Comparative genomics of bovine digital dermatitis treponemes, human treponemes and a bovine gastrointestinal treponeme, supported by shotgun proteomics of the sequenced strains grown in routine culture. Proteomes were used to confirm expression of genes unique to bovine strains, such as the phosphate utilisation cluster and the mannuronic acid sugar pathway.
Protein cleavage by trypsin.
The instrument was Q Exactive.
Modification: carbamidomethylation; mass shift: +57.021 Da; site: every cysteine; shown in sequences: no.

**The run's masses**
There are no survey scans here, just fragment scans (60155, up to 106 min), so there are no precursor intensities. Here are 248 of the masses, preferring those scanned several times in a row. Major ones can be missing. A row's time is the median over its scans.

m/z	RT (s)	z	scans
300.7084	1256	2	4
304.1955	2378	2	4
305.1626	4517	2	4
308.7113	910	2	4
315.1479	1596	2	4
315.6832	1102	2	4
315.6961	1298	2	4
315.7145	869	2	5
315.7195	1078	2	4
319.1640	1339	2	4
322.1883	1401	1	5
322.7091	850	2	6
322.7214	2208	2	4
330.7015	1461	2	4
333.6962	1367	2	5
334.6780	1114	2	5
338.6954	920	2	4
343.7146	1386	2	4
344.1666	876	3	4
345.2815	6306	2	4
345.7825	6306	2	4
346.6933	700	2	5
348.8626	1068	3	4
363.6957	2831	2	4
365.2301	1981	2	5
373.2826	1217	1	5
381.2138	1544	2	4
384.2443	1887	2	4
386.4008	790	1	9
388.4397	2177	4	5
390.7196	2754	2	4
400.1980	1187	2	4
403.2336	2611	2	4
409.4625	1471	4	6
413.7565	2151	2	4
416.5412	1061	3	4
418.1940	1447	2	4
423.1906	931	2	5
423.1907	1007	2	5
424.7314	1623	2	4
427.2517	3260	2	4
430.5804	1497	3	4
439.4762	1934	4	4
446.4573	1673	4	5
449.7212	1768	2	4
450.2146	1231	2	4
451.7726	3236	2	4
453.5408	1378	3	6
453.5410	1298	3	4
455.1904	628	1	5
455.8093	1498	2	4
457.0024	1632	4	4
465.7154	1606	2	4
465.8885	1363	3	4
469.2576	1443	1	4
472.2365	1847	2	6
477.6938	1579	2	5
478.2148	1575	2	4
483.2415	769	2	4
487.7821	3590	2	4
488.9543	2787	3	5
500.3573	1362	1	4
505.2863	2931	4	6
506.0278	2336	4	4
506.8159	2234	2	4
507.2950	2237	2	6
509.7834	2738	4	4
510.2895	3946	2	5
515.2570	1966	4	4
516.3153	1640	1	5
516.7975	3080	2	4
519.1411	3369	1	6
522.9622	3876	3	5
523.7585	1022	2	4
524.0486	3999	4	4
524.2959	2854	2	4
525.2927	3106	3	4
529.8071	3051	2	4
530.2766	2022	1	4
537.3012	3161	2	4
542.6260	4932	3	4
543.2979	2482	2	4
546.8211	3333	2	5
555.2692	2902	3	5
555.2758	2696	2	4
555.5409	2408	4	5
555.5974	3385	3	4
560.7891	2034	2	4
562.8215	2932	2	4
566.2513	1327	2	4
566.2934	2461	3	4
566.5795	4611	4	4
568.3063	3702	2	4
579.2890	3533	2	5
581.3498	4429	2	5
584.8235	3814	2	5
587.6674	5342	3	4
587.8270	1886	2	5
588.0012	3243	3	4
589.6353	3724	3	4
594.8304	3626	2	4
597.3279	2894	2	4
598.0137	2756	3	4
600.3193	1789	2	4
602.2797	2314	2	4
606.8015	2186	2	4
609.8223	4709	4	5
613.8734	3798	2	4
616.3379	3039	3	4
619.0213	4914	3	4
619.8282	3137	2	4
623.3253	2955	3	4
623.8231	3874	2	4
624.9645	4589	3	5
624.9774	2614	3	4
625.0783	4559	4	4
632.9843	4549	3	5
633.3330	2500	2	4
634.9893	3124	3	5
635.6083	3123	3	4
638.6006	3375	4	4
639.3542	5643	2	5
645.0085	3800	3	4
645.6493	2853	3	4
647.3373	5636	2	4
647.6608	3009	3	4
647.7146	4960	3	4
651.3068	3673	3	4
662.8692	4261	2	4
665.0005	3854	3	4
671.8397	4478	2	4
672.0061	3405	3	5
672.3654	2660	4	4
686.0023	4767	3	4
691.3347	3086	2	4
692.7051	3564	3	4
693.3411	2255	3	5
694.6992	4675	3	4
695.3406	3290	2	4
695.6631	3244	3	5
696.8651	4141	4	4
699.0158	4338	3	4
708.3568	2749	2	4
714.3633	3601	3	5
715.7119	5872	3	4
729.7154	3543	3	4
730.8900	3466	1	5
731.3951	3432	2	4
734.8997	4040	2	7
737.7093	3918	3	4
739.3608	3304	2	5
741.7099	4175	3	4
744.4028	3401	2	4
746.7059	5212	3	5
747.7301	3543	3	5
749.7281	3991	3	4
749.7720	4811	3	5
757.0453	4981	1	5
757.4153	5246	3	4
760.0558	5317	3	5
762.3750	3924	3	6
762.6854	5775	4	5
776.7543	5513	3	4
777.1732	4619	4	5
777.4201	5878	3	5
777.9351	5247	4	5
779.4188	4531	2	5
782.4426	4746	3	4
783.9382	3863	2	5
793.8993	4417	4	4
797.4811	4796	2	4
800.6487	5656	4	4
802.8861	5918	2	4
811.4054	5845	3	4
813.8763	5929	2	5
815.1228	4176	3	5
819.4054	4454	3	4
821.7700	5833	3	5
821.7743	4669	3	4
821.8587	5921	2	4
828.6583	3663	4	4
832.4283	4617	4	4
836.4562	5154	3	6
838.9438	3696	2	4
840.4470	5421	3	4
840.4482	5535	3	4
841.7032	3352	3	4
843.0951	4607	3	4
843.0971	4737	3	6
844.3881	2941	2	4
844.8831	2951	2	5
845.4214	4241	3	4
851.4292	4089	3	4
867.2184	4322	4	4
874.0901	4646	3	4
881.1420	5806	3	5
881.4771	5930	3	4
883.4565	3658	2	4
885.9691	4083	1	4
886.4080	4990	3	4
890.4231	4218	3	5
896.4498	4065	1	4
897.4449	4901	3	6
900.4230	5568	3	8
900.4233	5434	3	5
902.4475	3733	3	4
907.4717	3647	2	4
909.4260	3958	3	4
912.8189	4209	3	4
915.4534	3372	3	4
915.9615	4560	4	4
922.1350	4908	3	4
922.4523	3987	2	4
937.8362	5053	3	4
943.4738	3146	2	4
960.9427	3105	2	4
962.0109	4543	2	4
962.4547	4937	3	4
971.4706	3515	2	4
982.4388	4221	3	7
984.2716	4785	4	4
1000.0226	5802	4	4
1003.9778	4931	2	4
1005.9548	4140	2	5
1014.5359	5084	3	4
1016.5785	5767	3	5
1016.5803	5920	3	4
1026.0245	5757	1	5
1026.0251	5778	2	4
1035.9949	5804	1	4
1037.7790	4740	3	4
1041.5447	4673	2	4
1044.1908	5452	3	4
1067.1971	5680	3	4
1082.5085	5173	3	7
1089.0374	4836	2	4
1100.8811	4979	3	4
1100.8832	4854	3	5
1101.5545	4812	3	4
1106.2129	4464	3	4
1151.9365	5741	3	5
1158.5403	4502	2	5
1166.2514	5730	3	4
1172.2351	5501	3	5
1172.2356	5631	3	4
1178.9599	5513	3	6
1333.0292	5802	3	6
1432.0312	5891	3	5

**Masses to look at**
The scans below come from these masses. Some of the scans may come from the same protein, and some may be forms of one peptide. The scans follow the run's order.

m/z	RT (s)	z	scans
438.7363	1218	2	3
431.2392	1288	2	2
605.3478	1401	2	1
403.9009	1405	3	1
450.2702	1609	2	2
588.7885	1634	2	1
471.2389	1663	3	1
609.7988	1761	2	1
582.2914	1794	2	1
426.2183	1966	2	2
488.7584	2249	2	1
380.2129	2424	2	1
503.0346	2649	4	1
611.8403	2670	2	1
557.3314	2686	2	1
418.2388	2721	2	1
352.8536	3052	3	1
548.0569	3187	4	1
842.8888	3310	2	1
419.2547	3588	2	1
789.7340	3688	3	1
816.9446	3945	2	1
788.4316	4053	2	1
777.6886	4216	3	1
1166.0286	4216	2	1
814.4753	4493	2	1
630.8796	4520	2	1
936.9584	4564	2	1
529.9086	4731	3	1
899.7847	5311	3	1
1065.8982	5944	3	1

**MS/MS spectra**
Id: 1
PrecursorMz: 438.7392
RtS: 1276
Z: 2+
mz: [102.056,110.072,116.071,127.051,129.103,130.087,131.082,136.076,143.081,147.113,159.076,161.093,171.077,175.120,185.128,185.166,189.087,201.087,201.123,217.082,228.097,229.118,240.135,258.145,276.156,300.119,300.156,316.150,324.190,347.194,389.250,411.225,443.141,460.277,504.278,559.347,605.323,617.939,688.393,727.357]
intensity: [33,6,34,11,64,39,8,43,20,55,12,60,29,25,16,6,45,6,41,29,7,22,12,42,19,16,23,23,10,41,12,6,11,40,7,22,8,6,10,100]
Annotation: 102.056 immonium E, 129.103 y1-H2O, 130.087 y1-NH3, 147.113 y1, 161.093 a2, 171.077 b2-H2O, 185.128 int LA, 189.087 b2, 201.087 int AE, 201.123 int EV-CO, 217.082 int SE, 229.118 int EV, 258.145 y2-H2O, 276.156 y2, 300.119 b3-H2O, 316.150 int SEV, 347.194 y3, 460.277 y4, 559.347 y5, 688.393 y6
Proposed peptide: TSEVLAEK
Chance of being right: 99%
From: Tetratricopeptide repeat protein (FUT82_13950, A0A0B7GUY7, Treponema phagedenis)

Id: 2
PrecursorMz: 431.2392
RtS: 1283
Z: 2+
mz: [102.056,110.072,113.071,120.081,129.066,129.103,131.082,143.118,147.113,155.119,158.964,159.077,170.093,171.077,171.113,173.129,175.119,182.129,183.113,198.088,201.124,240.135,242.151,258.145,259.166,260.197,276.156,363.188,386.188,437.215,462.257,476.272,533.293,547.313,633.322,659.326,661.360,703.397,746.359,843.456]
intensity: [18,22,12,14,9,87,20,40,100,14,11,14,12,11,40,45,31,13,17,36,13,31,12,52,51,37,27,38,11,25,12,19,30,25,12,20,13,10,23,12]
Annotation: 102.056 immonium E, 129.103 y1-H2O, 147.113 y1, 198.088 b2-H2O, 258.145 y2-H2O, 276.156 y2, 476.272 y4, 547.313 y5
Proposed peptide: QSVASIEK
Chance of being right: 98%
From: Tetratricopeptide repeat protein (FUT82_13950, A0A0B7GUY7, Treponema phagedenis)

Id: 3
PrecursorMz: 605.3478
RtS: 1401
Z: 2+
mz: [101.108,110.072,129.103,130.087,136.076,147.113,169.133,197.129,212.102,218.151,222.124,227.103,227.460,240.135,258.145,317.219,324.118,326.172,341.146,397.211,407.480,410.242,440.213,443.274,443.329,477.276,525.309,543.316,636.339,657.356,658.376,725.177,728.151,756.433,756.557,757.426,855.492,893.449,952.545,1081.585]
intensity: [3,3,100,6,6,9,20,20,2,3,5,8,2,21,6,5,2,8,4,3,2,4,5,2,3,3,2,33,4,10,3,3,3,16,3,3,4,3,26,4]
Annotation: 101.108 a1, 129.103 y1-H2O, 130.087 y1-NH3, 147.113 y1, 218.151 y2, 240.135 b2-H2O, 258.145 b2, 317.219 y3, 326.172 int EPV, 341.146 int NPE, 397.211 int PEVA, 410.242 int PVVN, 440.213 int VNPE, 543.316 y5, 636.339 int PVVNPE, 657.356 y6, 855.492 y8, 952.545 y9, 1081.585 y10
Proposed peptide: KEPVVNPEVAK
Chance of being right: 99%
From: Tetratricopeptide repeat protein (FUT82_13950, A0A0B7GUY7, Treponema phagedenis)

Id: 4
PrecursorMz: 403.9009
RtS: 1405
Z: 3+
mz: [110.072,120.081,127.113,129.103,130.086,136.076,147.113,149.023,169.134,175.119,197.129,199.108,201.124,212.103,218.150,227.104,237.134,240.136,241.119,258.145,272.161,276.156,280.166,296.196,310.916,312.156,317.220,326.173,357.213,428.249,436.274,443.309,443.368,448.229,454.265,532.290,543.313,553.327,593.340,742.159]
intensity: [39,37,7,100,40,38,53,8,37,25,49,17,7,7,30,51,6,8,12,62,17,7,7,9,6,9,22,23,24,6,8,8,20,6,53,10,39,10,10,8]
Same neutral mass as scan 3, at another charge and at about the same time. Recurring here: that scan's b2, y1, y2, y3 and y5.
Annotation: 129.103 y1-H2O, 130.086 y1-NH3, 147.113 y1, 201.124 y2-NH3, 218.150 y2, 240.136 b2-H2O, 241.119 b2-NH3, 258.145 b2, 272.161 y5²⁺, 296.196 int PVV, 317.220 y3, 326.173 int EPV, 428.249 y8²⁺, 454.265 b4, 532.290 b10²⁺, 543.313 y5, 553.327 b5
Proposed peptide: KEPVVNPEVAK
Chance of being right: 99%
From: Tetratricopeptide repeat protein (FUT82_13950, A0A0B7GUY7, Treponema phagedenis)

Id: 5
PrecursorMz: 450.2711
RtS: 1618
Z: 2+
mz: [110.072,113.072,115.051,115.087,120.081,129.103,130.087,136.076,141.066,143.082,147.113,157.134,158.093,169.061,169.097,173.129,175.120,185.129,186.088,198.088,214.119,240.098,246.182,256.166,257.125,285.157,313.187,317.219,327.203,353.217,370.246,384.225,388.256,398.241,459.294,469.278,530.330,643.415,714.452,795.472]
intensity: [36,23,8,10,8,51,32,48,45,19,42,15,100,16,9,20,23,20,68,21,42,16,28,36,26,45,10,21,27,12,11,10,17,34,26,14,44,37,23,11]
Annotation: 115.087 int AA-CO, 129.103 y1-H2O, 130.087 y1-NH3, 143.082 int AA, 147.113 y1, 157.134 int AL-CO, 158.093 a2, 169.061 b2-NH3, 185.129 int AL, 186.088 b2, 214.119 int AAA, 240.098 b3-NH3, 246.182 y2, 256.166 int AAL, 257.125 b3, 285.157 int AAAA, 313.187 int AAAV, 317.219 y3, 327.203 int AALA, 370.246 y4-H2O, 388.256 y4, 459.294 y5, 530.330 y6, 643.415 y7, 714.452 y8
Proposed peptide: NAALAAAAVK
Chance of being right: 99%
From: Dihydrofolate synthase/folylpolyglutamate synthase (FUT82_04600, A0AAE6ISB3, Treponema phagedenis)

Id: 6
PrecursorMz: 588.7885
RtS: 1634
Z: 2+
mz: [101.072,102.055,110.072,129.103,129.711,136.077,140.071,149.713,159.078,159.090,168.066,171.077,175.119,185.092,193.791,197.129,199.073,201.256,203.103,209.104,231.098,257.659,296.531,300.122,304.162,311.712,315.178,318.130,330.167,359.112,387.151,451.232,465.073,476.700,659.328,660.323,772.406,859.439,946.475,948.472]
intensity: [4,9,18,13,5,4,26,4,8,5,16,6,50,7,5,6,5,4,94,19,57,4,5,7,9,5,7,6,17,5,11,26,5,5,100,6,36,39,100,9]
Annotation: 102.055 immonium E, 110.072 immonium H, 175.119 y1, 203.103 a2, 209.104 int AH, 231.098 b2, 300.122 b3-H2O, 304.162 y2, 318.130 b3, 330.167 y5²⁺, 387.151 b4-H2O, 451.232 y3, 659.328 y5, 772.406 y6, 859.439 y7, 946.475 y8
Proposed peptide: TESSIAHFER
Chance of being right: 99%
From: Dihydrofolate synthase/folylpolyglutamate synthase (FUT82_04600, A0AAE6ISB3, Treponema phagedenis)

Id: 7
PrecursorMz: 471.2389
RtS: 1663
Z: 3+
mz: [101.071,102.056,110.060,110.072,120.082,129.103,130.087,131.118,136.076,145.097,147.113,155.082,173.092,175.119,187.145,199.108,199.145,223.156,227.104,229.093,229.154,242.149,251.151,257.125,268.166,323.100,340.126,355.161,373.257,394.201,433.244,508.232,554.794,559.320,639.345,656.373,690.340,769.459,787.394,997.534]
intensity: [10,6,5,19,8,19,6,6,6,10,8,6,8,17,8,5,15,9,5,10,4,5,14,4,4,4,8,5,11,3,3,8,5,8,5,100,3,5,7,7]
Annotation: 101.071 immonium Q, 102.056 immonium E, 110.072 immonium H, 129.103 y1-H2O, 130.087 y1-NH3, 147.113 y1, 223.156 a2, 251.151 b2, 355.161 int PEQ, 394.201 y7²⁺, 433.244 y4, 508.232 b5-H2O, 690.340 y6, 787.394 y7
Proposed peptide: HLGMSVPEQSAQK
Chance of being right: 90%
From: Holliday junction branch migration complex subunit RuvB (ruvB, A0A0B7GUQ9, Treponema phagedenis)

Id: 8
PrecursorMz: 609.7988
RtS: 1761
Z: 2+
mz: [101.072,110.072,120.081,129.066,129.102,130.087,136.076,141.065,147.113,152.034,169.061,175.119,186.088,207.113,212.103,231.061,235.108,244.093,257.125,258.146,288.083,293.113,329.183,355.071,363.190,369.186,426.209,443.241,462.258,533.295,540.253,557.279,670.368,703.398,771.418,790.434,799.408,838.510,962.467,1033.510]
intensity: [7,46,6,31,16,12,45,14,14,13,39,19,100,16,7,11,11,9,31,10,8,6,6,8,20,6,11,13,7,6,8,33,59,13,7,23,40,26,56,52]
Annotation: 101.072 immonium Q, 136.076 immonium Y, 169.061 b2-NH3, 175.119 y1, 186.088 b2, 207.113 int AY-CO, 212.103 int PN, 235.108 int AY, 257.125 b3, 293.113 int YE, 369.186 y3-NH3, 426.209 y4-NH3, 443.241 y4, 540.253 y5-NH3, 557.279 y5, 670.368 y6, 799.408 y7, 962.467 y8, 1033.510 y9
Proposed peptide: GQAYELNGPNR
Chance of being right: 99%
From: Tetratricopeptide repeat protein (FUT82_13950, A0A0B7GUY7, Treponema phagedenis)
Likely interfering peptide: AGDDASGLAVSEK (2+), giving 129.066 b2, 147.113 y1, 244.093 b3, 363.190 y3, 462.258 y4, 533.295 y5, 703.398 y7, 790.434 y8

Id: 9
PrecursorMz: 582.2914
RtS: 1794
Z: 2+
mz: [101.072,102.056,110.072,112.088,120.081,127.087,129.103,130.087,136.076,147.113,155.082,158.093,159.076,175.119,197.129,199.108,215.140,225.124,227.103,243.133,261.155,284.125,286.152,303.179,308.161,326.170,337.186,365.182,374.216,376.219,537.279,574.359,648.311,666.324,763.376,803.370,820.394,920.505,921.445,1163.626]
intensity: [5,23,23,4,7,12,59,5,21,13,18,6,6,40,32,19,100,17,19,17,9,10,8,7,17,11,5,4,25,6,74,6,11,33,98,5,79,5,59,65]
Annotation: 101.072 immonium Q, 102.056 a1, 112.088 immonium R-NH3, 127.087 int GP-CO, 136.076 immonium Y, 155.082 int GP, 158.093 y1-NH3, 159.076 int TG, 175.119 y1, 199.108 int PE-CO, 215.140 a2, 225.124 b2-H2O, 227.103 int PE, 243.133 b2, 284.125 int GPE, 286.152 y2-NH3, 303.179 y2, 326.170 b3-H2O, 374.216 y3, 537.279 y4, 648.311 y5-H2O, 666.324 y5, 763.376 y6, 803.370 y7-NH3, 820.394 y7, 921.445 y8
Proposed peptide: ELTGPEYAQR
Chance of being right: 99%
From: Pyridine nucleotide-disulfide oxidoreductase (TPHV1_200039, A0A0B7GSX9, Treponema phagedenis)

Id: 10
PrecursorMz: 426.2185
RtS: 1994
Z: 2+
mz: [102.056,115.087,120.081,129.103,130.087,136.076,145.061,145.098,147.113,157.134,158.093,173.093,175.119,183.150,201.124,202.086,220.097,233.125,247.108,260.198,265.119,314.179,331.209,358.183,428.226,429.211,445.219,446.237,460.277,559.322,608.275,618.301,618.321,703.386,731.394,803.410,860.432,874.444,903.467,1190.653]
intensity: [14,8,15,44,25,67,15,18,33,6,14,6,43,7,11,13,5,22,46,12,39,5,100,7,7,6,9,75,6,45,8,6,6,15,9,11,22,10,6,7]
Annotation: 102.056 a1, 136.076 immonium Y, 158.093 y1-NH3, 175.119 y1, 265.119 a2, 314.179 y3-NH3, 331.209 y3, 428.226 y4-H2O, 429.211 y4-NH3, 446.237 y4, 559.322 y5
Proposed peptide: EYLDGVR
Chance of being right: 99%
From: Tetratricopeptide repeat protein (FUT82_13950, A0A0B7GUY7, Treponema phagedenis)
Likely interfering peptide: SGGSRYPIEALK (3+), giving 145.061 b2, 147.113 y1, 260.198 y2, 445.219 b5, 460.277 y4, 608.275 b6, 1190.653 y11

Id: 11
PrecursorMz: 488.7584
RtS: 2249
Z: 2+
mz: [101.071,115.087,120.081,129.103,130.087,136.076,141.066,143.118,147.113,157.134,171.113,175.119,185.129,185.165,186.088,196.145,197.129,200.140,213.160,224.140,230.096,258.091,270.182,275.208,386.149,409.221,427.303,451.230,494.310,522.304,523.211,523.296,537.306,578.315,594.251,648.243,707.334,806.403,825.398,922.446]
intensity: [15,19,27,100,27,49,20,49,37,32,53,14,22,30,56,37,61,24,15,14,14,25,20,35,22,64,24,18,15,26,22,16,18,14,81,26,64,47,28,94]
Annotation: 143.118 a2, 171.113 b2, 175.119 y1, 270.182 b3, 523.211 y4, 594.251 y5, 707.334 y6, 806.403 y7
Proposed peptide: AVVLAMGCR
Chance of being right: 99%
From: Pyridine nucleotide-disulfide oxidoreductase (TPHV1_200039, A0A0B7GSX9, Treponema phagedenis)

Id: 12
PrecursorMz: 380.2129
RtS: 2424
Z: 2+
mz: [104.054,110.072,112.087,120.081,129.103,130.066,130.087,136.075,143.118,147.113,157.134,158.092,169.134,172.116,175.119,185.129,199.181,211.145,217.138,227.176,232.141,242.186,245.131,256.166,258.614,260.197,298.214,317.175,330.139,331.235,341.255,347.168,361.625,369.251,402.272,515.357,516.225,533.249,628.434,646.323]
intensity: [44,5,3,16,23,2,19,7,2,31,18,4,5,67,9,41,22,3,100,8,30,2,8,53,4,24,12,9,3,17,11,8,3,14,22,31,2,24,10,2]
Annotation: no assignments
Proposed peptide: no reliable match

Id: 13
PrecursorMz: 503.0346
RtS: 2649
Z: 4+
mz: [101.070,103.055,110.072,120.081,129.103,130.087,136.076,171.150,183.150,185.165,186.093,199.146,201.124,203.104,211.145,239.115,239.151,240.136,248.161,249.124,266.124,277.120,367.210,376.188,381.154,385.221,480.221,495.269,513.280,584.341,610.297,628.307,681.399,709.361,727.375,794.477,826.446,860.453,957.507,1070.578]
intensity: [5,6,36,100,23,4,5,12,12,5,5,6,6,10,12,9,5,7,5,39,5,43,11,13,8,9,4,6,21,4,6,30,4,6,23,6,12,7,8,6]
Annotation: 101.070 immonium Q, 110.072 immonium H, 120.081 immonium F, 129.103 y1-H2O, 130.087 y1-NH3, 171.150 int VV-CO, 183.150 int PL-CO, 199.146 int VV, 211.145 int PL, 239.115 int HT, 248.161 y2, 249.124 a2, 266.124 int GAH, 277.120 b2, 367.210 y3-H2O, 376.188 b3, 381.154 int DGAH, 385.221 y3, 495.269 y5-H2O, 513.280 y5, 610.297 y6-H2O, 628.307 y6, 709.361 y7-H2O, 727.375 y7, 826.446 y8, 860.453 b7, 957.507 b8
Proposed peptide: FEVVQKEPLIVVDGAHTK
Chance of being right: 99%
From: Dihydrofolate synthase/folylpolyglutamate synthase (FUT82_04600, A0AAE6ISB3, Treponema phagedenis)

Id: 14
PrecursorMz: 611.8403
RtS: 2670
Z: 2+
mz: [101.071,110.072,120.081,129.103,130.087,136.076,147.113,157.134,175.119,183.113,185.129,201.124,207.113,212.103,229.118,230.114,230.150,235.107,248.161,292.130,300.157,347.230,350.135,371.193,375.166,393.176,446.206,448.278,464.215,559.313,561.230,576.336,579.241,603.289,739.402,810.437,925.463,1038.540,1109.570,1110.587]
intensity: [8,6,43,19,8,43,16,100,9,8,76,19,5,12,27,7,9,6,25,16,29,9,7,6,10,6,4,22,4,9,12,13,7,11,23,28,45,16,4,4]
Annotation: 101.071 immonium Q, 129.103 y1-H2O, 130.087 y1-NH3, 136.076 immonium Y, 147.113 y1, 157.134 a2, 183.113 int TV-H2O, 185.129 b2, 201.124 int TV, 207.113 int AY-CO, 212.103 int QT-H2O, 229.118 int LD, 230.114 int QT, 230.150 y2-H2O, 235.107 int AY, 248.161 y2, 292.130 int YQ, 300.157 int ALD, 347.230 y3, 350.135 int DAY, 371.193 int ALDA, 375.166 int YQT-H2O, 393.176 int YQT, 448.278 y4, 464.215 int AYQT, 559.313 y5-NH3, 576.336 y5, 739.402 y6, 810.437 y7, 925.463 y8, 1038.540 y9
Proposed peptide: LALDAYQTVTK
Chance of being right: 99%
From: Tetratricopeptide repeat protein (FUT82_13950, A0A0B7GUY7, Treponema phagedenis)

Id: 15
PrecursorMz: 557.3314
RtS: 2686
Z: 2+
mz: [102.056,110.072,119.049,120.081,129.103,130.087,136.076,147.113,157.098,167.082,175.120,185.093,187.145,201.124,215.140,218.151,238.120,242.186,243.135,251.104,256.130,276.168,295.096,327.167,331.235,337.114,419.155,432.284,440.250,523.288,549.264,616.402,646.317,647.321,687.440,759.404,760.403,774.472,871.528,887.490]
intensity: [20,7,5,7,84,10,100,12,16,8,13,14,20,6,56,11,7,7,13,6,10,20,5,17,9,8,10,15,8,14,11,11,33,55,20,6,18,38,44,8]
Annotation: 102.056 immonium E, 129.103 y1-H2O, 130.087 y1-NH3, 147.113 y1, 201.124 y2-NH3, 215.140 a2, 218.151 y2, 238.120 int PSA-H2O, 243.135 b2, 256.130 int PSA, 327.167 int PSAA, 331.235 y3, 432.284 y4, 440.250 int PSAAL, 616.402 y6, 687.440 y7, 774.472 y8, 871.528 y9
Proposed peptide: IEPSAALTLAK
Chance of being right: 99%
From: Holliday junction branch migration complex subunit RuvB (ruvB, A0A0B7GUQ9, Treponema phagedenis)

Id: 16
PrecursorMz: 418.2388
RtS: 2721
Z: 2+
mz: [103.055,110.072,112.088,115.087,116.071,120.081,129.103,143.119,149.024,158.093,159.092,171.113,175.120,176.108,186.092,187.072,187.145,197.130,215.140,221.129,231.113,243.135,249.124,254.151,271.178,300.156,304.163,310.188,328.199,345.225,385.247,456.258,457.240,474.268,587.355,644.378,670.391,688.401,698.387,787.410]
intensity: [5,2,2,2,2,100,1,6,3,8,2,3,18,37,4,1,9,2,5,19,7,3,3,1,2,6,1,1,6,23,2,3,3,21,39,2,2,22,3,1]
Annotation: 112.088 immonium R-NH3, 120.081 immonium F, 143.119 int GI-CO, 158.093 y1-NH3, 171.113 int GI, 175.120 y1, 187.072 int EG, 187.145 int TL-CO, 197.130 int TL-H2O, 215.140 int TL, 221.129 a2, 231.113 b2-H2O, 243.135 int LE, 249.124 b2, 271.178 y2-NH3, 300.156 int LEG, 328.199 y3-NH3, 345.225 y3, 456.258 y4-H2O, 457.240 y4-NH3, 474.268 y4, 587.355 y5, 670.391 y6-H2O, 688.401 y6
Proposed peptide: FTLEGIR
Chance of being right: 99%
From: Dihydrofolate synthase/folylpolyglutamate synthase (FUT82_04600, A0AAE6ISB3, Treponema phagedenis)

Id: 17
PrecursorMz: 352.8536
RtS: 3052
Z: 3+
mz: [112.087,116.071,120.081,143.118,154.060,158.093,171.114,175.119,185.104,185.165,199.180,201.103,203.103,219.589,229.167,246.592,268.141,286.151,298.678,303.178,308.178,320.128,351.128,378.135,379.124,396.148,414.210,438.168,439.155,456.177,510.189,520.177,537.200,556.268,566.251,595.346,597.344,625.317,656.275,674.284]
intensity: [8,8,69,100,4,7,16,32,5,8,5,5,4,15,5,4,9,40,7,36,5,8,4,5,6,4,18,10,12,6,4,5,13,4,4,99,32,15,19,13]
Annotation: no assignments
Proposed peptide: none found

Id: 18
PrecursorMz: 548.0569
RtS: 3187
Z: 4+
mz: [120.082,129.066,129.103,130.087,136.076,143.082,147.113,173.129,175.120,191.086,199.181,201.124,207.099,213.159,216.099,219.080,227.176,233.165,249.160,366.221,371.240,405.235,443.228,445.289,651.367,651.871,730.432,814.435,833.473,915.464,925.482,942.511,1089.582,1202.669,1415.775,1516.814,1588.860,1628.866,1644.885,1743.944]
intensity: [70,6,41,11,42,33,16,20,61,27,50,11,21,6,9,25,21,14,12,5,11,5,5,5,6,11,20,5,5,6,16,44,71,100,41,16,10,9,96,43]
Annotation: 120.082 immonium F, 129.066 int GA, 143.082 int AA, 173.129 int LS-CO, 175.120 y1, 191.086 int SM-CO, 199.181 a2, 201.124 int LS, 213.159 int VI, 216.099 int TN, 219.080 int SM, 227.176 b2, 445.289 y4, 651.367 y11²⁺, 651.871 y11²⁺ M+1, 730.432 y6, 814.435 y15-NH3²⁺, 925.482 y8-NH3, 942.511 y8, 1089.582 y9, 1202.669 y10, 1415.775 y12, 1516.814 y13, 1644.885 y15
Proposed peptide: ILSMVGATNVIFPDREAAKR via the M+1 peak
Chance of being right: 99%
From: TrkA family potassium uptake protein (FUT82_14105, A0AAE6IX65, Treponema phagedenis)

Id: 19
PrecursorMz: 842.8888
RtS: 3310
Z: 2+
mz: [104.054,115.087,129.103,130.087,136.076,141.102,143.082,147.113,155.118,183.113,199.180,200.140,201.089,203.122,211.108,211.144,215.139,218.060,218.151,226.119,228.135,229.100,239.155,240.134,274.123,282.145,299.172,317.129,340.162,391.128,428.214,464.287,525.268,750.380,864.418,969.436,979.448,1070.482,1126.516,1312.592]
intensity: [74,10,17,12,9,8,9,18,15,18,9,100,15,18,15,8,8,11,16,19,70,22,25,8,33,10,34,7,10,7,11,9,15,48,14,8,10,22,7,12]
Annotation: 104.054 immonium M, 129.103 y1-H2O, 130.087 y1-NH3, 136.076 immonium Y, 147.113 y1, 200.140 a2, 201.089 int AE, 211.108 b2-NH3, 226.119 int PQ, 228.135 b2, 282.145 b3-NH3, 299.172 b3, 340.162 int NPQ, 428.214 b4, 525.268 y4, 750.380 y6, 864.418 y7, 979.448 y8, 1126.516 y9
Proposed peptide: NLAEMFDNPQNTYK
Chance of being right: 99%
From: Dihydrofolate synthase/folylpolyglutamate synthase (FUT82_04600, A0AAE6ISB3, Treponema phagedenis)
Likely interfering peptide: AAMVELTCETDFVAK (2+), giving 143.082 b2, 218.151 y2, 274.123 b3, 464.287 y4, 969.436 y8, 1070.482 y9

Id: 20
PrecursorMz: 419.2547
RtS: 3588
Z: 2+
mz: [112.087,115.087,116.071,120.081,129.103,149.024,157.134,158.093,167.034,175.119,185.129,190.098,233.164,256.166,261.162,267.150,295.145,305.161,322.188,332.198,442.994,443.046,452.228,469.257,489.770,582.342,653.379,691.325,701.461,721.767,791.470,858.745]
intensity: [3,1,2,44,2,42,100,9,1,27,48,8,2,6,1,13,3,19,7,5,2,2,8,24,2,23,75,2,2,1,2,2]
Annotation: 112.087 immonium R-NH3, 120.081 immonium F, 157.134 a2, 158.093 y1-NH3, 175.119 y1, 185.129 b2, 233.164 int LF-CO, 256.166 b3, 261.162 int LF, 267.150 int FF-CO, 295.145 int FF, 305.161 y2-NH3, 322.188 y2, 332.198 int ALF, 452.228 y3-NH3, 469.257 y3, 582.342 y4, 653.379 y5
Proposed peptide: ALALFFR
Chance of being right: 99%
From: Uncharacterized protein (FUT82_13280, A0A0B7GUG6, Treponema phagedenis)

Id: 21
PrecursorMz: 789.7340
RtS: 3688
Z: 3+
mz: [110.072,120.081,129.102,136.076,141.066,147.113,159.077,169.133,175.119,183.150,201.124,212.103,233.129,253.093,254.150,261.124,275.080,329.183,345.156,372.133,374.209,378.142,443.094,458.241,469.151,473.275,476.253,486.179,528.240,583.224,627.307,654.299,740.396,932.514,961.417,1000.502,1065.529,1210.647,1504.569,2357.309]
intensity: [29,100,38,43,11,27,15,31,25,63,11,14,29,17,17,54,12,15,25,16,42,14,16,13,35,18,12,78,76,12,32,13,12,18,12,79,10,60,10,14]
Annotation: 110.072 immonium H, 120.081 immonium F, 129.102 y1-H2O, 136.076 immonium Y, 141.066 b2-H2O, 147.113 y1, 159.077 b2, 212.103 int NP, 233.129 int PY-CO, 253.093 int HD, 254.150 b3-H2O, 261.124 int PY, 275.080 int CN, 329.183 b4, 372.133 int CNP, 374.209 int IPY, 458.241 b5-H2O, 473.275 int PYIV, 476.253 b5, 486.179 int PGGCN, 528.240 y4, 627.307 y5, 740.396 y6, 961.417 b10, 1000.502 y8, 1210.647 y10
Proposed peptide: GTIGFPGGCNPVPIPYIVHDEK
Chance of being right: 90%
From: a variant or close relative of Membrane iron-sulfur containing protein FtrD-like domain-containing protein (HMPREF9195_02239, A0AA87NK87, Treponema medium)

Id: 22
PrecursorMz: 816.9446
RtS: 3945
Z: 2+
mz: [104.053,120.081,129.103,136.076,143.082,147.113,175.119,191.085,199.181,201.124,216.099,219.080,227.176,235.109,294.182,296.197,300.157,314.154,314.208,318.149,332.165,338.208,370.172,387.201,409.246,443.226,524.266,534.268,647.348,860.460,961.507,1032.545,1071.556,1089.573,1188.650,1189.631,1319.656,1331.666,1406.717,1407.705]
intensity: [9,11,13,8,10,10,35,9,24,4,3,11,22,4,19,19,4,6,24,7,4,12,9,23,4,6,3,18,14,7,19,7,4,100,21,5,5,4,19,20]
Annotation: 104.053 immonium M, 120.081 immonium F, 175.119 y1, 191.085 int SM-CO, 199.181 a2, 201.124 int LS, 216.099 int TN, 219.080 int SM, 227.176 b2, 296.197 b3-H2O, 314.154 int LSM-H2O, 314.208 b3, 318.149 int SMV, 332.165 int LSM, 370.172 y3-NH3, 387.201 y3, 534.268 y4, 647.348 y5, 860.460 y7, 961.507 y8, 1032.545 y9, 1071.556 y10-H2O, 1089.573 y10, 1188.650 y11, 1319.656 y12, 1406.717 y13
Proposed peptide: ILSMVGATNVIFPDR
Chance of being right: 99%
From: TrkA family potassium uptake protein (FUT82_14105, A0AAE6IX65, Treponema phagedenis)

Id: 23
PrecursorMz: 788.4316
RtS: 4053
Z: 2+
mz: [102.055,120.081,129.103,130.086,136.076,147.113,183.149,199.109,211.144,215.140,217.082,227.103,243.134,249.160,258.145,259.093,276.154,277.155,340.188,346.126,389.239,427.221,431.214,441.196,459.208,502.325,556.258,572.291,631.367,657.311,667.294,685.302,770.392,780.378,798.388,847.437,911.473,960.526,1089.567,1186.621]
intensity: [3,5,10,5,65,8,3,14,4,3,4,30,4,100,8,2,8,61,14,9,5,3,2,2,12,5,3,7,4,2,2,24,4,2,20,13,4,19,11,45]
Annotation: 102.055 immonium E, 129.103 y1-H2O, 130.086 y1-NH3, 136.076 immonium Y, 147.113 y1, 183.149 int LP-CO, 199.109 int PE-CO, 211.144 int LP, 215.140 int EL-CO, 217.082 int SE, 227.103 int PE, 243.134 int EL, 249.160 a2, 258.145 y2-H2O, 259.093 int EE, 276.154 y2, 277.155 b2, 340.188 int LPE, 346.126 int SEE, 389.239 y3, 427.221 int PELS, 459.208 int ELSE, 502.325 y4, 556.258 int PELSE, 631.367 y5, 685.302 int PELSEE, 847.437 y7, 960.526 y8, 1089.567 y9, 1186.621 y10
Proposed peptide: YLLPELSEEIIEK
Chance of being right: 99%
From: Dihydrofolate synthase/folylpolyglutamate synthase (FUT82_04600, A0AAE6ISB3, Treponema phagedenis)

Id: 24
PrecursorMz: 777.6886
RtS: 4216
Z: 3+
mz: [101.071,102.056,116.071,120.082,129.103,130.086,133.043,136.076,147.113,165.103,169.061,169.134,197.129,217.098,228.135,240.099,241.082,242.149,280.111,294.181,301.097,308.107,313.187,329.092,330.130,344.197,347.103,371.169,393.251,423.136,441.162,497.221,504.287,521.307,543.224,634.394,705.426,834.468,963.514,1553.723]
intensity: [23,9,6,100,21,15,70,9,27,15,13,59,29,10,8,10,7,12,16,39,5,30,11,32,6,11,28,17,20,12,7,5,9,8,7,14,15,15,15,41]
Annotation: 101.071 immonium Q, 102.056 a1, 120.082 immonium F, 129.103 y1-H2O, 130.086 y1-NH3, 133.043 immonium C(cam), 147.113 y1, 169.061 b2-H2O, 197.129 y3²⁺, 228.135 int QV, 242.149 int LQ, 280.111 int FC-CO, 294.181 y2, 308.107 int FC, 313.187 int ALQ, 329.092 b3-H2O, 330.130 int EEA, 344.197 int PVF, 347.103 b3, 393.251 y3, 423.136 int CFD, 504.287 y4-NH3, 521.307 y4, 543.224 b5, 634.394 y5, 705.426 y6, 834.468 y7, 963.514 y8
Proposed peptide: EGCPVFCFDQQEEALQVFK
Chance of being right: 99%
From: Dihydrofolate synthase/folylpolyglutamate synthase (FUT82_04600, A0AAE6ISB3, Treponema phagedenis)

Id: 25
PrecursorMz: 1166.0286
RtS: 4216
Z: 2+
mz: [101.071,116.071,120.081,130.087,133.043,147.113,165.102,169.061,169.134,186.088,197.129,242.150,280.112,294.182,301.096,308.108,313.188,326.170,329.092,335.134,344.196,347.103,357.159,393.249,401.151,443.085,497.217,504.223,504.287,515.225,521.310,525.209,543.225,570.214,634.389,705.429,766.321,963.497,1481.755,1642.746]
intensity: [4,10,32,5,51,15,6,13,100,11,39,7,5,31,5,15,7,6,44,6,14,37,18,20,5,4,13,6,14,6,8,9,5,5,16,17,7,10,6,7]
The same neutral mass as scan 24, in a different charge state and at about the same time. Shared peaks include that scan's b3, b5, y1, y2, y3, y4, y5 and y6.
Annotation: 101.071 immonium Q, 120.081 immonium F, 130.087 y1-NH3, 133.043 immonium C(cam), 147.113 y1, 169.061 b2-H2O, 169.134 int PV-CO, 197.129 int PV, 242.150 int LQ, 280.112 int FC-CO, 294.182 y2, 308.108 int FC, 313.188 int ALQ, 329.092 b3-H2O, 344.196 int PVF, 347.103 b3, 357.159 int CPV, 393.249 y3, 504.287 y4-NH3, 521.310 y4, 525.209 b5-H2O, 543.225 b5, 634.389 y5, 705.429 y6, 766.321 int PVFCFD
Proposed peptide: EGCPVFCFDQQEEALQVFK
Chance of being right: 99%
From: Dihydrofolate synthase/folylpolyglutamate synthase (FUT82_04600, A0AAE6ISB3, Treponema phagedenis)

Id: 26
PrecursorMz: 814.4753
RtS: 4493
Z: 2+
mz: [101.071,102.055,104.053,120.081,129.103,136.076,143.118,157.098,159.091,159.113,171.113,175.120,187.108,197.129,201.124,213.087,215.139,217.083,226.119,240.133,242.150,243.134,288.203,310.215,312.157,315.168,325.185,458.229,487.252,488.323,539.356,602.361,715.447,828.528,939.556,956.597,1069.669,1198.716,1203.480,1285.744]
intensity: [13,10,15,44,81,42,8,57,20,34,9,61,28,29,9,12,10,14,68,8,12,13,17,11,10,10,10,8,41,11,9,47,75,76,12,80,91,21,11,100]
Annotation: 101.071 immonium Q, 102.055 immonium E, 129.103 a2, 157.098 b2, 159.113 int VS-CO, 175.120 y1, 187.108 int VS, 201.124 int SL, 215.139 int EL-CO, 217.083 int SE, 226.119 b3-H2O, 242.150 int LQ, 243.134 int EL, 288.203 y2, 315.168 int LNS, 325.185 b4-H2O, 488.323 y4, 602.361 y5, 715.447 y6, 828.528 y7, 939.556 y8-NH3, 956.597 y8, 1069.669 y9, 1198.716 y10, 1285.744 y11
Proposed peptide: GVSVSELQILNSLIR
Chance of being right: 99%
From: Uncharacterized protein (FUT82_07665, A0AAE6ITG7, Treponema phagedenis)

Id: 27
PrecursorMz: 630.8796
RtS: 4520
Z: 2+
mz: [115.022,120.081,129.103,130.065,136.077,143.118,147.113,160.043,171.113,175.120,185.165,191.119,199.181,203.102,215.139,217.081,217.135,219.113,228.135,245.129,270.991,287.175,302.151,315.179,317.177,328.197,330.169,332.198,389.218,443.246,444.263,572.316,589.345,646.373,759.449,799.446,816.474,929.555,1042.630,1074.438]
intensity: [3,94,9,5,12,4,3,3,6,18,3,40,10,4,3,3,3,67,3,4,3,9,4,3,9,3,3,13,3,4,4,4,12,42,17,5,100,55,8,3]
Annotation: 120.081 immonium F, 143.118 int IG-CO, 171.113 int IG, 175.120 y1, 191.119 a2, 217.135 int PF-CO, 219.113 b2, 228.135 int GLG, 245.129 int PF, 302.151 int GPF, 315.179 y6-NH3²⁺, 328.197 y3-NH3, 332.198 b3, 572.316 y5-NH3, 589.345 y5, 646.373 y6, 759.449 y7, 799.446 y8-NH3, 816.474 y8, 929.555 y9, 1042.630 y10
Proposed peptide: FAIIGLGPFGLR
Chance of being right: 99%
From: TrkA family potassium uptake protein (FUT82_14105, A0AAE6IX65, Treponema phagedenis)

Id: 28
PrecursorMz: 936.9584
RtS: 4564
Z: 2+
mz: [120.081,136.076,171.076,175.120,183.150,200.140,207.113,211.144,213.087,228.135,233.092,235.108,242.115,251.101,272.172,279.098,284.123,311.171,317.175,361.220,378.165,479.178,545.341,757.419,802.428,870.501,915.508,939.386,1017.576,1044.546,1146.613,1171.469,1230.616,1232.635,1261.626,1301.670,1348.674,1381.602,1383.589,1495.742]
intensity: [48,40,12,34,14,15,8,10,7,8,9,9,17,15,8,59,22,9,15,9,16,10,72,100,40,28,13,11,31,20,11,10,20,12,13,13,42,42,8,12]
Annotation: 120.081 immonium F, 136.076 immonium Y, 175.120 y1, 183.150 int IP-CO, 207.113 int FS-CO, 211.144 int IP, 213.087 int PD, 235.108 int FS, 251.101 a2, 279.098 b2, 284.123 int PDA, 361.220 y3, 378.165 b3, 479.178 int FSDE, 545.341 y5, 757.419 y7, 870.501 y8, 1017.576 y9, 1146.613 y10, 1261.626 y11, 1348.674 y12, 1381.602 b12-H2O, 1495.742 y13
Proposed peptide: YDVFSDEFIPDALSVR
Chance of being right: 99%
From: Tetratricopeptide repeat protein (FUT82_13950, A0A0B7GUY7, Treponema phagedenis)
Likely interfering peptide: TSAYFAWEIPLSIGCR (2+), giving 802.428 y7, 915.508 y8, 1044.546 y9, 1301.670 y11

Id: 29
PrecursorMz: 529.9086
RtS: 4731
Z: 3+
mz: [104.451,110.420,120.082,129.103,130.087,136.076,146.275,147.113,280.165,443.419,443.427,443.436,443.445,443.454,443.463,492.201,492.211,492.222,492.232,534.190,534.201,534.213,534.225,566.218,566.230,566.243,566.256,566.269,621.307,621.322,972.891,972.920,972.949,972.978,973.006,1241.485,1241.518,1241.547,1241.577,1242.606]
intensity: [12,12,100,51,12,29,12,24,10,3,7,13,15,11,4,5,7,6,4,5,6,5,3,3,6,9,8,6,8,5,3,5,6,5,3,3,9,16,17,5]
Annotation: no assignments
Proposed peptide: unassigned

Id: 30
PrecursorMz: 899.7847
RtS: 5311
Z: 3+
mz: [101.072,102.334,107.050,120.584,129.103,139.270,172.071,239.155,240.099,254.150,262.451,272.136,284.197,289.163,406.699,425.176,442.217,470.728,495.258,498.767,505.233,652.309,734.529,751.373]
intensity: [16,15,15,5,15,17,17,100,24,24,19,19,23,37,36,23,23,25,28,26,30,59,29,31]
Annotation: 101.072 a1, 240.099 b2-NH3, 272.136 y2-NH3, 289.163 y2, 505.233 y4, 652.309 y5, 751.373 y6
Proposed peptide: QQIAEGNAAGALASLEQFFVFSENR
Chance of being right: 60%
From: Tetratricopeptide repeat protein (FUT82_13950, A0A0B7GUY7, Treponema phagedenis), if the peptide is right

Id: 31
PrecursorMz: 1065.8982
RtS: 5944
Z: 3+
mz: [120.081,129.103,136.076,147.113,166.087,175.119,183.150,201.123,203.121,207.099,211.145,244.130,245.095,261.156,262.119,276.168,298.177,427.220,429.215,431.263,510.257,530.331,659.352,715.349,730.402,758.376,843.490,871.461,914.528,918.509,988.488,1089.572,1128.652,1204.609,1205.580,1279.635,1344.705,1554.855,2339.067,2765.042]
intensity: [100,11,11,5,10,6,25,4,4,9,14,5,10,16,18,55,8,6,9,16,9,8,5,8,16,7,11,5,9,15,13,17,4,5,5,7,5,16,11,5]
Annotation: 120.081 immonium F, 129.103 y1-H2O, 147.113 y1, 183.150 int PI-CO, 201.123 int IS, 203.121 a2, 211.145 int PI, 244.130 y2-NH3, 245.095 int PM[+15.9949], 261.156 y2, 262.119 int FN, 298.177 int PIS, 427.220 int PISE, 429.215 int PM[+15.9949]LA, 431.263 y4, 530.331 y5, 730.402 y7, 843.490 y8, 914.528 y9, 988.488 b9, 1128.652 y11, 1554.855 y15
Proposed peptide: VMPM[+15.9949]LASELLFNFMPISETLALAEVGINK via the M+1 peak
Chance of being right: 50%
Runners-up: VM[+15.9949]PMLASELLFNFMPISETLALAEVGINK via the M+1 peak 35%
The fragments leave the site open.
From: TrkA family potassium uptake protein (FUT82_14105, A0AAE6IX65, Treponema phagedenis)

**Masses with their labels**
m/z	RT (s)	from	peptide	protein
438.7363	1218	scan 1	TSEVLAEK	Tetratricopeptide repeat protein (A0A0B7GUY7)
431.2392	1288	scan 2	QSVASIEK	Tetratricopeptide repeat protein (A0A0B7GUY7)
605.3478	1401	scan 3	KEPVVNPEVAK	Tetratricopeptide repeat protein (A0A0B7GUY7)
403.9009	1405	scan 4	KEPVVNPEVAK	Tetratricopeptide repeat protein (A0A0B7GUY7)
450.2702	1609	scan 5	NAALAAAAVK	Dihydrofolate synthase/folylpolyglutamate synthase (A0AAE6ISB3)
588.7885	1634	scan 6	TESSIAHFER	Dihydrofolate synthase/folylpolyglutamate synthase (A0AAE6ISB3)
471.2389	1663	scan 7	HLGMSVPEQSAQK	ruvB
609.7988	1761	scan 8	GQAYELNGPNR	Tetratricopeptide repeat protein (A0A0B7GUY7)
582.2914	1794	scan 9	ELTGPEYAQR	Pyridine nucleotide-disulfide oxidoreductase (A0A0B7GSX9)
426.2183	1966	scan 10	EYLDGVR	Tetratricopeptide repeat protein (A0A0B7GUY7)
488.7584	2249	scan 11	AVVLAMGCR	Pyridine nucleotide-disulfide oxidoreductase (A0A0B7GSX9)
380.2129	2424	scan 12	no label	-
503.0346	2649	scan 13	FEVVQKEPLIVVDGAHTK	Dihydrofolate synthase/folylpolyglutamate synthase (A0AAE6ISB3)
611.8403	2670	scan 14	LALDAYQTVTK	Tetratricopeptide repeat protein (A0A0B7GUY7)
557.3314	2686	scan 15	IEPSAALTLAK	ruvB
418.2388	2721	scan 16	FTLEGIR	Dihydrofolate synthase/folylpolyglutamate synthase (A0AAE6ISB3)
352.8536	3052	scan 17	no label	-
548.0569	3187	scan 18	ILSMVGATNVIFPDREAAKR via the M+1 peak	TrkA family potassium uptake protein (A0AAE6IX65)
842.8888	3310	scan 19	NLAEMFDNPQNTYK	Dihydrofolate synthase/folylpolyglutamate synthase (A0AAE6ISB3)
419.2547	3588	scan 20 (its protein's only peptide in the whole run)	ALALFFR	Uncharacterized protein (A0A0B7GUG6) (rests on one peptide)
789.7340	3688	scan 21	GTIGFPGGCNPVPIPYIVHDEK	a variant or close relative of Membrane iron-sulfur containing protein FtrD-like domain-containing protein (A0AA87NK87)
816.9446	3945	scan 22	ILSMVGATNVIFPDR	TrkA family potassium uptake protein (A0AAE6IX65)
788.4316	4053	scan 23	YLLPELSEEIIEK	Dihydrofolate synthase/folylpolyglutamate synthase (A0AAE6ISB3)
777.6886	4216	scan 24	EGCPVFCFDQQEEALQVFK	Dihydrofolate synthase/folylpolyglutamate synthase (A0AAE6ISB3)
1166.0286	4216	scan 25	EGCPVFCFDQQEEALQVFK	Dihydrofolate synthase/folylpolyglutamate synthase (A0AAE6ISB3)
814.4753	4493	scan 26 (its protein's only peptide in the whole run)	GVSVSELQILNSLIR	Uncharacterized protein (A0AAE6ITG7) (rests on one peptide)
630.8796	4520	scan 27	FAIIGLGPFGLR	TrkA family potassium uptake protein (A0AAE6IX65)
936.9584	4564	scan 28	YDVFSDEFIPDALSVR	Tetratricopeptide repeat protein (A0A0B7GUY7)
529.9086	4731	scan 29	no label	-
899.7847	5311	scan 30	QQIAEGNAAGALASLEQFFVFSENR (uncertain)	Tetratricopeptide repeat protein (A0A0B7GUY7), if the peptide is right
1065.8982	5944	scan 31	VMPM[+15.9949]LASELLFNFMPISETLALAEVGINK via the M+1 peak (site uncertain)	TrkA family potassium uptake protein (A0AAE6IX65)

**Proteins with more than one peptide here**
- Scans 1, 2, 3, 4, 8, 10, 14 and 28: 7 peptides of Tetratricopeptide repeat protein (FUT82_13950, A0A0B7GUY7, Treponema phagedenis). These scans cover residues 197-204, 218-228, 329-344, 367-374, 438-444, 478-488 and 492-502 of its 528 residues. Scan 30 may belong here too.
- Scans 5, 6, 13, 16, 19, 23, 24 and 25: 7 peptides of Dihydrofolate synthase/folylpolyglutamate synthase (FUT82_04600, A0AAE6ISB3, Treponema phagedenis). These scans cover residues 27-47, 198-216, 236-245, 279-301 and 312-329 of its 452 residues.
- Scans 7 and 15: 2 peptides of Holliday junction branch migration complex subunit RuvB (ruvB, A0A0B7GUQ9, Treponema phagedenis). These scans cover residues 204-214 and 327-339 of its 342 residues.
- Scans 9 and 11: 2 peptides of Pyridine nucleotide-disulfide oxidoreductase (TPHV1_200039, A0A0B7GSX9, Treponema phagedenis). These scans cover residues 58-67 and 109-117 of its 423 residues.
- Scans 18, 22, 27 and 31: 4 peptides of TrkA family potassium uptake protein (FUT82_14105, A0AAE6IX65, Treponema phagedenis). These scans cover residues 4-15 and 107-155 of its 236 residues.